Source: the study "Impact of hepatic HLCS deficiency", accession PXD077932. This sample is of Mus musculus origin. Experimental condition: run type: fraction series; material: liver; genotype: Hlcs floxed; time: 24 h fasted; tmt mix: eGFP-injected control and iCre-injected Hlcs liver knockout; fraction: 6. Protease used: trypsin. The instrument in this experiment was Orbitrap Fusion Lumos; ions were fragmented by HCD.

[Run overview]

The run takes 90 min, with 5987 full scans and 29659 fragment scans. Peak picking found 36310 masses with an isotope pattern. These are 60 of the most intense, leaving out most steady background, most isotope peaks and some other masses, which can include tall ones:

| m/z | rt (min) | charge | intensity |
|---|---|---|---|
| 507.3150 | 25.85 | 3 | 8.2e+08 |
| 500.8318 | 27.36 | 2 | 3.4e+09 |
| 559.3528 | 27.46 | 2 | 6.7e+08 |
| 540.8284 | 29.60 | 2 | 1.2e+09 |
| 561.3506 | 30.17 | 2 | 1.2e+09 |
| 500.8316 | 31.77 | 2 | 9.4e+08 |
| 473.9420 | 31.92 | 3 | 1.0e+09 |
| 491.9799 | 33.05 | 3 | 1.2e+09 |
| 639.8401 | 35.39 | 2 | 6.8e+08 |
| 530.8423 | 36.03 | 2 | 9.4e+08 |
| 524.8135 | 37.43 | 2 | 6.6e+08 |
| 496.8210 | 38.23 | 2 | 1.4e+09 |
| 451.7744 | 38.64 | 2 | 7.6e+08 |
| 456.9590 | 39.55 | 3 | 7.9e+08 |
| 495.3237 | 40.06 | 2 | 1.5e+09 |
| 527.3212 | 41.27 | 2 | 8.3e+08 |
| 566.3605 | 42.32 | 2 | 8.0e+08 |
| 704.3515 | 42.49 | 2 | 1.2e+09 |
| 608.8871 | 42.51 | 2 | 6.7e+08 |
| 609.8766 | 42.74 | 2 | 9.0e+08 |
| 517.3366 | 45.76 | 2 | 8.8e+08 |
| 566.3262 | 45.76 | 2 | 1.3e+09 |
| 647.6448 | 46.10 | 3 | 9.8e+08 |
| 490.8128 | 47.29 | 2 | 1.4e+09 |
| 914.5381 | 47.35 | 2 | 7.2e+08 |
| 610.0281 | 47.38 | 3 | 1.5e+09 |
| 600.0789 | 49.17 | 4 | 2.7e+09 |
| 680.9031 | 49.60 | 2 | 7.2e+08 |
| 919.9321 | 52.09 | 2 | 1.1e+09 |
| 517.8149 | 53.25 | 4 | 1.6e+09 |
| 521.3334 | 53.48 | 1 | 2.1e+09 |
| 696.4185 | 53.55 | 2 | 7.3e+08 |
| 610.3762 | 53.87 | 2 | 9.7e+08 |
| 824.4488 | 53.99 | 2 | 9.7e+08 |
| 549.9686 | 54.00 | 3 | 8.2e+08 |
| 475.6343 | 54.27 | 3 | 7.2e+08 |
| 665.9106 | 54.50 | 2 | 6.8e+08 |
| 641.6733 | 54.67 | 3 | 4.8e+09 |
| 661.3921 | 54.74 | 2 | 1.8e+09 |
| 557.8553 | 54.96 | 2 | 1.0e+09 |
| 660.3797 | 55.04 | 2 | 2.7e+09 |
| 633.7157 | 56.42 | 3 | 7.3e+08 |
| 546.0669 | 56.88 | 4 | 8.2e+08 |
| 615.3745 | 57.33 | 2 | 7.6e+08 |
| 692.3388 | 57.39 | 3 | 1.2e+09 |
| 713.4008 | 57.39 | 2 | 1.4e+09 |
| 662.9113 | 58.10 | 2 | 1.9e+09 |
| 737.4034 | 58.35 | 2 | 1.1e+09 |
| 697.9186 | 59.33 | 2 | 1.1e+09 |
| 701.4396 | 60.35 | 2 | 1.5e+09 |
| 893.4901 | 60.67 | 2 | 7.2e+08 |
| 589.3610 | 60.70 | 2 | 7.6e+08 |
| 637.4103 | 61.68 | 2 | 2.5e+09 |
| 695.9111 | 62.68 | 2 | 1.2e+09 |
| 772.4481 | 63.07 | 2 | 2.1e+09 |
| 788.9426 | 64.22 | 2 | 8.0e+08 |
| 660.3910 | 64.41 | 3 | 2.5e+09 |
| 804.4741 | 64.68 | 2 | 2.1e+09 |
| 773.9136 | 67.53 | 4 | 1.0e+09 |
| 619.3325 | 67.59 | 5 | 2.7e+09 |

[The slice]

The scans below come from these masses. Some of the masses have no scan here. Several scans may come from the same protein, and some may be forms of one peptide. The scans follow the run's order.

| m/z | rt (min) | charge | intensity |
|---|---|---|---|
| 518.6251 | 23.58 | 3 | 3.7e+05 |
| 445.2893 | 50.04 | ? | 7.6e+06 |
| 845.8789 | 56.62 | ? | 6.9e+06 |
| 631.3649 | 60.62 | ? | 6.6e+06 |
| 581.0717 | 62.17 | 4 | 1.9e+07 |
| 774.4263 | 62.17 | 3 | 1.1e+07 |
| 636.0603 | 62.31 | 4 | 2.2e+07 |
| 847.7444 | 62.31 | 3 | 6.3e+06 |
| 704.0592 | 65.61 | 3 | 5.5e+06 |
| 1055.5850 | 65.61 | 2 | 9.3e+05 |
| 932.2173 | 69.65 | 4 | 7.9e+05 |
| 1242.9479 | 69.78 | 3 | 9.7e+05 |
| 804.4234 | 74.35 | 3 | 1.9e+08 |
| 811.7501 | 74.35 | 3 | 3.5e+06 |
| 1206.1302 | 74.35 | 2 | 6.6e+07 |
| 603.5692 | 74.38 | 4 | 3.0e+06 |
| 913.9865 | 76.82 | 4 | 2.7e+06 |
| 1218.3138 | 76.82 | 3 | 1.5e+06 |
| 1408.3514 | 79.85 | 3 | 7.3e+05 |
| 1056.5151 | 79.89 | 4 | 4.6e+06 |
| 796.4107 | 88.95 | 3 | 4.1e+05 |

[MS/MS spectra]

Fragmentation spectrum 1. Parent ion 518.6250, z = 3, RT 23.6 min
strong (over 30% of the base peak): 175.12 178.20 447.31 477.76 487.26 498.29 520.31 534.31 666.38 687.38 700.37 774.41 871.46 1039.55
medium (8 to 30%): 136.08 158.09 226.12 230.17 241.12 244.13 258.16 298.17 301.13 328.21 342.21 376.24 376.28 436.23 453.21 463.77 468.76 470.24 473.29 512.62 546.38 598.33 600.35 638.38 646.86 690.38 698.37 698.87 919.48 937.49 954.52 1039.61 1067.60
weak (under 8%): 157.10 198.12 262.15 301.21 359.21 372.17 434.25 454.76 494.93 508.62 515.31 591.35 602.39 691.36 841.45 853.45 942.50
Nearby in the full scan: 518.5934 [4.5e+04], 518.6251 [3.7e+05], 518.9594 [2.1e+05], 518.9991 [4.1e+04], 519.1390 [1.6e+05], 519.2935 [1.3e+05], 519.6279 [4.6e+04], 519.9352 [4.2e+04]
Hits:
1. (+229.16)-ERPAPSSLPQSR (prob. 99%)
Peaks accounted for:
158.09 → y1-NH3
175.12 → y1
198.12 → internal PQ-CO
226.12 → internal PQ
230.17 → intact tag
244.13 → y4(2+)
258.16 → b2(2+)
262.15 → y2
298.17 → b3-NH3(2+)
342.21 → b4(2+)
359.21 → b1
434.25 → b6(2+)
436.23 → y8(2+)
468.76 → b7-H2O(2+)
470.24 → y4-NH3
477.76 → b7(2+)
487.26 → y4
498.29 → b2-NH3
512.62 → parent-H2O(3+)
515.31 → b2
534.31 → b8(2+)
598.33 → y11(2+)
600.35 → y5
646.86 → b10(2+)
666.38 → b4-NH3
687.38 → y6
690.38 → b11(2+)
774.41 → y7
853.45 → y8-H2O
871.46 → y8
937.49 → b7-NH3
942.50 → y9
954.52 → b7
1039.55 → y10
1039.61 → a8
1067.60 → b8

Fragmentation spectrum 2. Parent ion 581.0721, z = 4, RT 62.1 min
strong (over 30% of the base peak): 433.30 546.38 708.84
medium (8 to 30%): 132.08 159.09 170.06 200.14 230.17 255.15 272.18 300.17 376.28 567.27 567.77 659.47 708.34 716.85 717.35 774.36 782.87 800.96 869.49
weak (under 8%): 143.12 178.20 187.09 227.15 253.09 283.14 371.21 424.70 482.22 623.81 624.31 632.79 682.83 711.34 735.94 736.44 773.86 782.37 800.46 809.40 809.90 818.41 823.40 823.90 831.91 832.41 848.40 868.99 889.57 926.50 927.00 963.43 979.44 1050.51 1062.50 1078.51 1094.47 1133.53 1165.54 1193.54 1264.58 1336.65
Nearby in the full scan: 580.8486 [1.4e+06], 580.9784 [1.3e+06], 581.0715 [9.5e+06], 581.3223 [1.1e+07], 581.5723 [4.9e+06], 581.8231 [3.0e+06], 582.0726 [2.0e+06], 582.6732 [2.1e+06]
Hits:
1. WLAVDHENVRPDMVLLGK(+229.16) (prob. 99%)
Peaks accounted for:
159.09 → imm W
230.17 → intact tag
253.09 → internal DH
272.18 → a2
300.17 → b2
371.21 → b3
376.28 → y1
433.30 → y2
546.38 → y3
659.47 → y4
708.34 → b12-NH3(2+)
708.84 → b12-NH3(2+) 13C
716.85 → b12(2+)
717.35 → b12(2+) 13C
735.94 → y11(2+)
736.44 → y11(2+) 13C
773.86 → b13-NH3(2+)
782.37 → b13(2+)
782.87 → b13(2+) 13C
800.46 → y12(2+)
800.96 → y12(2+) 13C
823.40 → b14-NH3(2+)
823.90 → b14-NH3(2+) 13C
831.91 → b14(2+)
868.99 → y13(2+)
869.49 → y13(2+) 13C
889.57 → y6
926.50 → y14(2+)
927.00 → y14(2+) 13C

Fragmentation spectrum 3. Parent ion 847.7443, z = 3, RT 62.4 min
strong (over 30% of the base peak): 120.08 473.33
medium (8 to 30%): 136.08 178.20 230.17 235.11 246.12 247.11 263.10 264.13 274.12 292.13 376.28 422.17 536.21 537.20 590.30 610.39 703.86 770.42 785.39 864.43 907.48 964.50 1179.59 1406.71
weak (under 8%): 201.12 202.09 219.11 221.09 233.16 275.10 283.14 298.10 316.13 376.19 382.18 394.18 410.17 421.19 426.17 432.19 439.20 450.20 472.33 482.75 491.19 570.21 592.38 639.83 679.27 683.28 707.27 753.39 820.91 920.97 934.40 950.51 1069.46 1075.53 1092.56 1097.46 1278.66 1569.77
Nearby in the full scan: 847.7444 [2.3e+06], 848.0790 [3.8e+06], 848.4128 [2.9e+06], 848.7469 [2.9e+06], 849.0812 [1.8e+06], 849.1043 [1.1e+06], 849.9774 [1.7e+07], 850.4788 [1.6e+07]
Hits:
1. QYFDFLSAYGAVSQGHC(+57.02)HPK(+229.16) (prob. 99%)
Peaks accounted for:
120.08 → imm F
136.08 → imm Y
201.12 → internal LS
221.09 → internal YG
230.17 → intact tag
235.11 → internal AY
263.10 → internal FD
264.13 → a2
274.12 → b2-H2O
275.10 → b2-NH3
292.13 → b2
298.10 → internal HC(+57.02)
376.19 → internal DFL
376.28 → y1
410.17 → internal FDF
421.19 → b3-H2O
422.17 → b3-NH3
426.17 → internal YFD
439.20 → b3
473.33 → y2
482.75 → y6(2+)
536.21 → b4-H2O
537.20 → b4-NH3
590.30 → y8(2+)
592.38 → y3-H2O
610.39 → y3
639.83 → y9(2+)
683.28 → b5-H2O
703.86 → y11(2+)
753.39 → y4-NH3
770.42 → y4
785.39 → y12(2+)
820.91 → y13(2+)
864.43 → y14(2+)
907.48 → y5
920.97 → y15(2+)
964.50 → y6
1075.53 → y7-NH3
1092.56 → y7
1179.59 → y8
1278.66 → y9
1406.71 → y11
1569.77 → y12

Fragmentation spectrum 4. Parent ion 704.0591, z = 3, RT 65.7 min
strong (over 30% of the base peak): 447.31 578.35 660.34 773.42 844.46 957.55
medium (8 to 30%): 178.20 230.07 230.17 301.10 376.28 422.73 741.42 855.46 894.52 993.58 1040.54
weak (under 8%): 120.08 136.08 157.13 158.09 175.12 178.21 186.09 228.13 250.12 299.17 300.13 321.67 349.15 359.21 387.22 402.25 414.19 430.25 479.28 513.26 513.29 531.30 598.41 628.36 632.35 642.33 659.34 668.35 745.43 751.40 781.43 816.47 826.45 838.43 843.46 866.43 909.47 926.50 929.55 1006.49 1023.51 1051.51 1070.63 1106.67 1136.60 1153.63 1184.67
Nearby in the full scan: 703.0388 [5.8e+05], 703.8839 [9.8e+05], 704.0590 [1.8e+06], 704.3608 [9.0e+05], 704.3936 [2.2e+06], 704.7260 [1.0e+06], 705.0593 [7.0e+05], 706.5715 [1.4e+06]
Hits:
1. (+229.16)-EATEIAILNANYMAK(+229.16) (prob. 99%)
Peaks accounted for:
136.08 → imm Y
158.09 → internal NA-CO
186.09 → internal NA
228.13 → internal LN
230.17 → intact tag
299.17 → internal LNA
300.13 → internal NAN
349.15 → internal ANY
359.21 → b1
376.28 → y1
430.25 → b2
447.31 → y2
513.29 → b3-H2O
531.30 → b3
578.35 → y3
632.35 → a4
642.33 → b4-H2O
660.34 → b4
741.42 → y4
745.43 → a5
773.42 → b5
781.43 → y12-H2O(2+)
816.47 → a6
826.45 → b6-H2O
838.43 → y5-NH3
844.46 → b6
855.46 → y5
909.47 → y6-NH3
926.50 → y6
929.55 → a7
957.55 → b7
1023.51 → y7-NH3
1040.54 → y7
1070.63 → b8
1136.60 → y8-NH3
1153.63 → y8
1184.67 → b9

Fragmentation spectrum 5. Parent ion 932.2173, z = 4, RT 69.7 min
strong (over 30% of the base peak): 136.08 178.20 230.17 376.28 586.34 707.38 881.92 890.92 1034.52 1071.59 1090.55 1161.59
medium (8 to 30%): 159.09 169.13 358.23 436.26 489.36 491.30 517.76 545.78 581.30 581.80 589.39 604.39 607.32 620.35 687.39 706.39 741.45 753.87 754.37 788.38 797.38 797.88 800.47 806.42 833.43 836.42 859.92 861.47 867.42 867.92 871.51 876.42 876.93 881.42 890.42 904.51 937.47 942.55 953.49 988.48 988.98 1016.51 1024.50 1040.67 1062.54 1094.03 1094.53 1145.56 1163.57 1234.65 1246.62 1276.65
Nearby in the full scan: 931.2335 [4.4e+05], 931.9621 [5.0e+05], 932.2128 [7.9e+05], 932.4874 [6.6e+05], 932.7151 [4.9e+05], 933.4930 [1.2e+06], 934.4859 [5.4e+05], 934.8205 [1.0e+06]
Hits:
1. (+229.16)-LQDYGFHAPTM(+15.99)SWPVAGTLMIEPTESEDK(+229.16) via the M+1 peak (prob. 95%)
Peaks accounted for:
136.08 → imm Y
159.09 → imm W
230.17 → intact tag
376.28 → y1
491.30 → y2
517.76 → y7(2+)
545.78 → b7(2+)
581.30 → b8(2+)
581.80 → b8(2+) 13C
586.34 → b3
620.35 → y3
707.38 → y4
753.87 → b11(2+)
754.37 → b11(2+) 13C
788.38 → b12-H2O(2+)
797.38 → b12(2+)
797.88 → b12(2+) 13C
806.42 → b5
836.42 → y5
881.42 → b13-H2O(2+)
881.92 → b13-H2O(2+) 13C
890.42 → b13(2+)
890.92 → b13(2+) 13C
937.47 → y6
953.49 → b6
988.48 → b15(2+)
988.98 → b15(2+) 13C
1016.51 → y7-H2O
1034.52 → y7
1090.55 → b7
1094.03 → b18-H2O(2+)
1094.53 → b18-NH3(2+)
1145.56 → y8-H2O
1161.59 → b8
1163.57 → y8
1276.65 → y9

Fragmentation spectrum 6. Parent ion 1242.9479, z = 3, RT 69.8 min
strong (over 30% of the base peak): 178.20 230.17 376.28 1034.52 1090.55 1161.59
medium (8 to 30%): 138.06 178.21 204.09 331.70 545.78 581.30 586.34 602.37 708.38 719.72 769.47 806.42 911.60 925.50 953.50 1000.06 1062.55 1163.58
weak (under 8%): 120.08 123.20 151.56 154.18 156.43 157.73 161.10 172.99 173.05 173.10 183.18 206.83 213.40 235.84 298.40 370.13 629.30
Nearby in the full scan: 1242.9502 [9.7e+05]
Hits:
1. (+229.16)-LQDYGFHAPTMSWPVAGTLM(+15.99)IEPTESEDK(+229.16) via the M+2 peak (prob. 45%)
2. (+229.16)-LQDYGFHAPTM(+15.99)SWPVAGTLMIEPTESEDK(+229.16) via the M+2 peak (prob. 40%)
The site of the modification is ambiguous.
Peaks accounted for (best match):
120.08 → imm F
230.17 → intact tag
376.28 → y1
545.78 → b7(2+)
581.30 → b8(2+)
586.34 → b3
806.42 → b5
925.50 → a6
953.50 → b6
1034.52 → y7
1062.55 → a7
1090.55 → b7
1161.59 → b8

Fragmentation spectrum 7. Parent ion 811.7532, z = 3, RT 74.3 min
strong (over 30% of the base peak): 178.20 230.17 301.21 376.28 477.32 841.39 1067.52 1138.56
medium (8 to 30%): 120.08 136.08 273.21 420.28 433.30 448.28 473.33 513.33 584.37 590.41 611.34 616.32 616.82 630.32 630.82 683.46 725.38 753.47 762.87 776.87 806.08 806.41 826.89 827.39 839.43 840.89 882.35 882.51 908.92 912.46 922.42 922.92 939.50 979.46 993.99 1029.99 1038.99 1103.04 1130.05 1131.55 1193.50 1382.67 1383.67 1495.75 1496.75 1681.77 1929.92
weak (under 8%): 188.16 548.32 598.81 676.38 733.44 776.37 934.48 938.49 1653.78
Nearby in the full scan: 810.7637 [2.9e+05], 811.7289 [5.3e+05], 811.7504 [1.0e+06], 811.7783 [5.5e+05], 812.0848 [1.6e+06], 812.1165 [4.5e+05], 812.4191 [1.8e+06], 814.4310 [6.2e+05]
Hits:
1. (+229.16)-AFYNNVLGEYEEYITK(+229.16) with a sodium ion in place of a proton (+21.982 Da) (unlocalised) (prob. 90%)
Peaks accounted for:
120.08 → imm F
136.08 → imm Y
230.17 → intact tag
273.21 → a1
301.21 → b1
376.28 → y1
420.28 → a2
448.28 → b2
477.32 → y2
590.41 → y3
611.34 → b3
725.38 → b4
753.47 → y4
806.08 → parent-NH3(3+)
806.41 → parent-NH3(3+) 13C
839.43 → b5
882.51 → y5
938.49 → b6
1382.67 → y9
1383.67 → y9 13C
1495.75 → y10
1496.75 → y10 13C

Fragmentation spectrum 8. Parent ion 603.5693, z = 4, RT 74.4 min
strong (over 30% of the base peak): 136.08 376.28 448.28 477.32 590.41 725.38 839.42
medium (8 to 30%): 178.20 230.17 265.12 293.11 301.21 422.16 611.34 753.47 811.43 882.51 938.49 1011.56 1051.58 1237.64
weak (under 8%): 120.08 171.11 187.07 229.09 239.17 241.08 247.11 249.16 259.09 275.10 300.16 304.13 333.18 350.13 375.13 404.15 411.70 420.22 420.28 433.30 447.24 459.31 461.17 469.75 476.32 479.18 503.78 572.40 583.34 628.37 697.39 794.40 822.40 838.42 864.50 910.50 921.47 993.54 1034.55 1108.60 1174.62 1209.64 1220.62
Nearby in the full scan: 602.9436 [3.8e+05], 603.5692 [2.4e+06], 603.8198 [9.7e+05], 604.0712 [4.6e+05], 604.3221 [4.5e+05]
Against scan 7, this peptide measures about 21.99 Da lighter. The peaks in common include that scan's b4, b5, b6, y1, y2, y3, y4 and y5.
Hits:
1. (+229.16)-AFYNNVLGEYEEYITK(+229.16) (prob. 99%)
Peaks accounted for:
120.08 → imm F
136.08 → imm Y
171.11 → internal LG
187.07 → internal GE
229.09 → internal NN
230.17 → intact tag
239.17 → y2(2+)
241.08 → internal EE-H2O
259.09 → internal EE
265.12 → internal EY-CO
275.10 → internal EY-H2O
293.11 → internal EY
300.16 → internal LGE
301.21 → b1
350.13 → internal GEY
376.28 → y1
404.15 → internal EYE-H2O
420.28 → a2
422.16 → internal EYE
448.28 → b2
459.31 → y2-H2O
477.32 → y2
479.18 → internal GEYE
572.40 → y3-H2O
583.34 → a3
590.41 → y3
611.34 → b3
697.39 → a4
725.38 → b4
753.47 → y4
811.43 → a5
822.40 → b5-NH3
839.42 → b5
864.50 → y5-H2O
882.51 → y5
910.50 → a6
921.47 → b6-NH3
938.49 → b6
993.54 → y6-H2O
1011.56 → y6
1034.55 → b7-NH3
1051.58 → b7
1108.60 → b8
1174.62 → y7
1209.64 → a9
1220.62 → b9-NH3
1237.64 → b9

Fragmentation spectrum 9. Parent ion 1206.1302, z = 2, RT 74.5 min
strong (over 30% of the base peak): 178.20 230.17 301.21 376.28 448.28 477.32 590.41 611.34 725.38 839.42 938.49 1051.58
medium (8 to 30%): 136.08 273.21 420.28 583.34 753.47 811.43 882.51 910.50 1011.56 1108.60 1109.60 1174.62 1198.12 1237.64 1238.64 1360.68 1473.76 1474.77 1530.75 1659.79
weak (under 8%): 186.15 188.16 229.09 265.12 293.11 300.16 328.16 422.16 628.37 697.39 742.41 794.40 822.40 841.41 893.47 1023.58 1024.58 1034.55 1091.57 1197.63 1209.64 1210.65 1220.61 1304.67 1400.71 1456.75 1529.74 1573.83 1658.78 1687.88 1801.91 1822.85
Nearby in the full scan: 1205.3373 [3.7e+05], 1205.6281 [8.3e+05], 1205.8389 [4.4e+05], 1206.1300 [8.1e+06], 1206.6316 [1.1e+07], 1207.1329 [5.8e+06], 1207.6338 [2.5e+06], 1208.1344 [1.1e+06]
The same neutral mass as scan 8, in a different charge state and at about the same time. Shared peaks include scan 8's b9, y1, y2, y3, y4, y5, y6 and y7.
Hits:
1. (+229.16)-AFYNNVLGEYEEYITK(+229.16) (prob. 99%)
Peaks accounted for:
136.08 → imm Y
229.09 → internal NN
230.17 → intact tag
265.12 → internal EY-CO
273.21 → a1
293.11 → internal EY
300.16 → internal LGE
301.21 → b1
328.16 → internal NNV
376.28 → y1
420.28 → a2
422.16 → internal EYE
448.28 → b2
477.32 → y2
583.34 → a3
590.41 → y3
611.34 → b3
697.39 → a4
725.38 → b4
753.47 → y4
811.43 → a5
822.40 → b5-NH3
839.42 → b5
882.51 → y5
910.50 → a6
938.49 → b6
1011.56 → y6
1023.58 → a7
1024.58 → a7 13C
1034.55 → b7-NH3
1051.58 → b7
1091.57 → b8-NH3
1108.60 → b8
1109.60 → b8 13C
1174.62 → y7
1197.63 → parent-NH3(2+)
1209.64 → a9
1210.65 → a9 13C
1220.61 → b9-NH3
1237.64 → b9
1238.64 → b9 13C
1360.68 → y9
1400.71 → b10
1456.75 → y10-NH3
1473.76 → y10
1474.77 → y10 13C
1529.74 → b11
1658.78 → b12

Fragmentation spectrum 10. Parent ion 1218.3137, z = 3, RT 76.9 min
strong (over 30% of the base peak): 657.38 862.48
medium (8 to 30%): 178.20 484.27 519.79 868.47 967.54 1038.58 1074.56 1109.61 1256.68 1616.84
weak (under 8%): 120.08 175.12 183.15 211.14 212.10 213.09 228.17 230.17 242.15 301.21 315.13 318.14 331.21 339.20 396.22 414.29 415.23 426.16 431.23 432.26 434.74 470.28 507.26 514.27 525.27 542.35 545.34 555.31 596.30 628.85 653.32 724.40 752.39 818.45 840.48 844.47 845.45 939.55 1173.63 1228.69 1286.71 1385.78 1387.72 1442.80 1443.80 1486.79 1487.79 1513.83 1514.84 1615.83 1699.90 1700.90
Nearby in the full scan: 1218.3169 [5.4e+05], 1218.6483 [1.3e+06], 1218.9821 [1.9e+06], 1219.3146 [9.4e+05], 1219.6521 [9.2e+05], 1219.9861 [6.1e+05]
Hits:
1. (+229.16)-ALQDPNVAAFMVEPIQGEAGVIVPDPGYLTGVR (prob. 99%)
Peaks accounted for:
120.08 → imm F
175.12 → y1
183.15 → internal PI-CO
211.14 → internal PI
212.10 → internal PN
213.09 → internal DP
230.17 → intact tag
242.15 → internal LQ
301.21 → b1
315.13 → internal QGE
318.14 → internal PGY
331.21 → y3
339.20 → internal PIQ
396.22 → internal PIQG
414.29 → b2
415.23 → y4-NH3
431.23 → internal PGYL
432.26 → y4
525.27 → internal PIQGE
542.35 → b3
545.34 → y5
596.30 → internal PIQGEA
657.38 → b4
840.48 → a6
844.47 → y8-H2O
845.45 → y8-NH3
862.48 → y8
868.47 → b6
939.55 → a7
967.54 → b7
1038.58 → b8
1074.56 → y10
1109.61 → b9
1173.63 → y11
1228.69 → a10
1256.68 → b10
1286.71 → y12
1385.78 → y13
1387.72 → b11
1442.80 → y14
1443.80 → y14 13C
1486.79 → b12
1487.79 → b12 13C
1513.83 → y15
1514.84 → y15 13C
1615.83 → b13
1616.84 → b13 13C
1699.90 → y17
1700.90 → y17 13C

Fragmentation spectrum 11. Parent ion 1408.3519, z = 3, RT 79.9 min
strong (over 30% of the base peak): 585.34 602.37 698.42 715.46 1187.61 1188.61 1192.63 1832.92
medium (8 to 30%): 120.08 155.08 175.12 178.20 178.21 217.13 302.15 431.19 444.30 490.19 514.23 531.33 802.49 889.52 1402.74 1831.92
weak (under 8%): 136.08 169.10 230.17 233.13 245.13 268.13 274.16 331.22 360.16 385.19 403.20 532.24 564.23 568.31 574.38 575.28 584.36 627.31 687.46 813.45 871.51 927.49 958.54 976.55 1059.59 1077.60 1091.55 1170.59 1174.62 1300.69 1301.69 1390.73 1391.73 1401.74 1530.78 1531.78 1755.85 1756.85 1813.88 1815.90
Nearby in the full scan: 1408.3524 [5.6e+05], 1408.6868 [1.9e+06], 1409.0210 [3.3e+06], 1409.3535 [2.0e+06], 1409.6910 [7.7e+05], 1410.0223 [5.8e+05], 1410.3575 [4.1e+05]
Hits:
1. (+229.16)-TLSAISSSTDPTSYDGFGPFMPGFETIPYNDLPALER (prob. 99%)
Peaks accounted for:
120.08 → imm F
136.08 → imm Y
155.08 → internal GP
169.10 → internal PA
175.12 → y1
217.13 → internal PF-CO
230.17 → intact tag
245.13 → internal PF
302.15 → internal FGP
331.22 → b1
431.19 → internal PGFE
444.30 → b2
490.19 → internal PYND
531.33 → b3
532.24 → internal PGFET
564.23 → internal PTSYD
568.31 → y5-NH3
574.38 → a4
584.36 → b4-H2O
585.34 → y5
602.37 → b4
687.46 → a5
698.42 → y6
715.46 → b5
802.49 → b6
813.45 → y7
871.51 → b7-H2O
889.52 → b7
927.49 → y8
958.54 → b8-H2O
976.55 → b8
1059.59 → b9-H2O
1077.60 → b9
1170.59 → y10-NH3
1174.62 → b10-H2O
1187.61 → y10
1188.61 → y10 13C
1192.63 → b10
1300.69 → y11
1301.69 → y11 13C
1390.73 → b12
1391.73 → b12 13C
1401.74 → y12
1402.74 → y12 13C
1530.78 → y13
1531.78 → y13 13C
1755.85 → b15
1756.85 → b15 13C
1831.92 → y16

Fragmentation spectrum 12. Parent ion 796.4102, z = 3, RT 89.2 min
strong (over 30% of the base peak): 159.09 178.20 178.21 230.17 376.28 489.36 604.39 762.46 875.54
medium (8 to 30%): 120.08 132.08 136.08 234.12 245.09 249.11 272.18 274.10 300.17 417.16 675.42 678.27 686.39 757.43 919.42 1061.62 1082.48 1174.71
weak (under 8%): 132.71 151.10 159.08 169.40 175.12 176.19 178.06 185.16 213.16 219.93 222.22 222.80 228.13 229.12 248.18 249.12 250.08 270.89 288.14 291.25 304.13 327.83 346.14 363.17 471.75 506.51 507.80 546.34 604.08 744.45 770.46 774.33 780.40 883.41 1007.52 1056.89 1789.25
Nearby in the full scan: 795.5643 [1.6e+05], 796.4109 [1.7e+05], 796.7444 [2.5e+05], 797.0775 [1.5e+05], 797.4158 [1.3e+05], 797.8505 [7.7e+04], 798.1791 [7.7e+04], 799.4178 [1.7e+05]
Hits: unidentified

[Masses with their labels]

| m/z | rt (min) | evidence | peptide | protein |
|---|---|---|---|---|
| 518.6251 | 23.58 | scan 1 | (+229.16)-ERPAPSSLPQSR | Uncharacterized protein C6orf132 homolog (Q91Z58) |
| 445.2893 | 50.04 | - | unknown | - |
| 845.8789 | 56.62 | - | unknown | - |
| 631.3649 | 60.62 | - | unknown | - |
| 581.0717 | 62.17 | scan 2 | WLAVDHENVRPDMVLLGK(+229.16) | Oat |
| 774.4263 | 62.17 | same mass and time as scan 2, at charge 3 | WLAVDHENVRPDMVLLGK(+229.16) | Oat |
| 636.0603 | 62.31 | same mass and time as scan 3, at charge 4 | QYFDFLSAYGAVSQGHC(+57.02)HPK(+229.16) | Oat |
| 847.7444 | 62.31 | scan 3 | QYFDFLSAYGAVSQGHC(+57.02)HPK(+229.16) | Oat |
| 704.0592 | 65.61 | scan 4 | (+229.16)-EATEIAILNANYMAK(+229.16) | Gldc |
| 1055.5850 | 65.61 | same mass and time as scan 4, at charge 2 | (+229.16)-EATEIAILNANYMAK(+229.16) | Gldc |
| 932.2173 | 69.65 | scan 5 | (+229.16)-LQDYGFHAPTM(+15.99)SWPVAGTLMIEPTESEDK(+229.16) via the M+1 peak | Gldc |
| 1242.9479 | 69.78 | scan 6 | (+229.16)-LQDYGFHAPTMSWPVAGTLM(+15.99)IEPTESEDK(+229.16) via the M+2 peak (site uncertain) | Gldc |
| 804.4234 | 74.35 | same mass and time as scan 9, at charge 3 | (+229.16)-AFYNNVLGEYEEYITK(+229.16) | Oat |
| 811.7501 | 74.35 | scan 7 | (+229.16)-AFYNNVLGEYEEYITK(+229.16) with a sodium ion in place of a proton (+21.982 Da); the site is not settled | Oat |
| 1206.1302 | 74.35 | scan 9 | (+229.16)-AFYNNVLGEYEEYITK(+229.16) | Oat |
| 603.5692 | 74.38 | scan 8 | (+229.16)-AFYNNVLGEYEEYITK(+229.16) | Oat |
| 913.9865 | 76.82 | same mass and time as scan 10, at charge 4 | (+229.16)-ALQDPNVAAFMVEPIQGEAGVIVPDPGYLTGVR | Oat |
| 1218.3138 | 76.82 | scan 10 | (+229.16)-ALQDPNVAAFMVEPIQGEAGVIVPDPGYLTGVR | Oat |
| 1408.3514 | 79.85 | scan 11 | (+229.16)-TLSAISSSTDPTSYDGFGPFMPGFETIPYNDLPALER | Oat |
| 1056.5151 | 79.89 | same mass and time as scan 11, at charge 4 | (+229.16)-TLSAISSSTDPTSYDGFGPFMPGFETIPYNDLPALER | Oat |
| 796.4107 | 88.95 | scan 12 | unknown | - |

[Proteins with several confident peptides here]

- Scans 2, 3, 7, 8, 9, 10 and 11: 5 peptides of Ornithine aminotransferase, mitochondrial (Oat, P29758). These scans cover residues 77-96, 114-129, 181-250 and 275-292 of its 439 residues.
- Scans 4, 5 and 6: 2 peptides of Glycine dehydrogenase (decarboxylating), mitochondrial (Gldc, Q91W43). These scans cover residues 833-847 and 890-918 of its 1025 residues.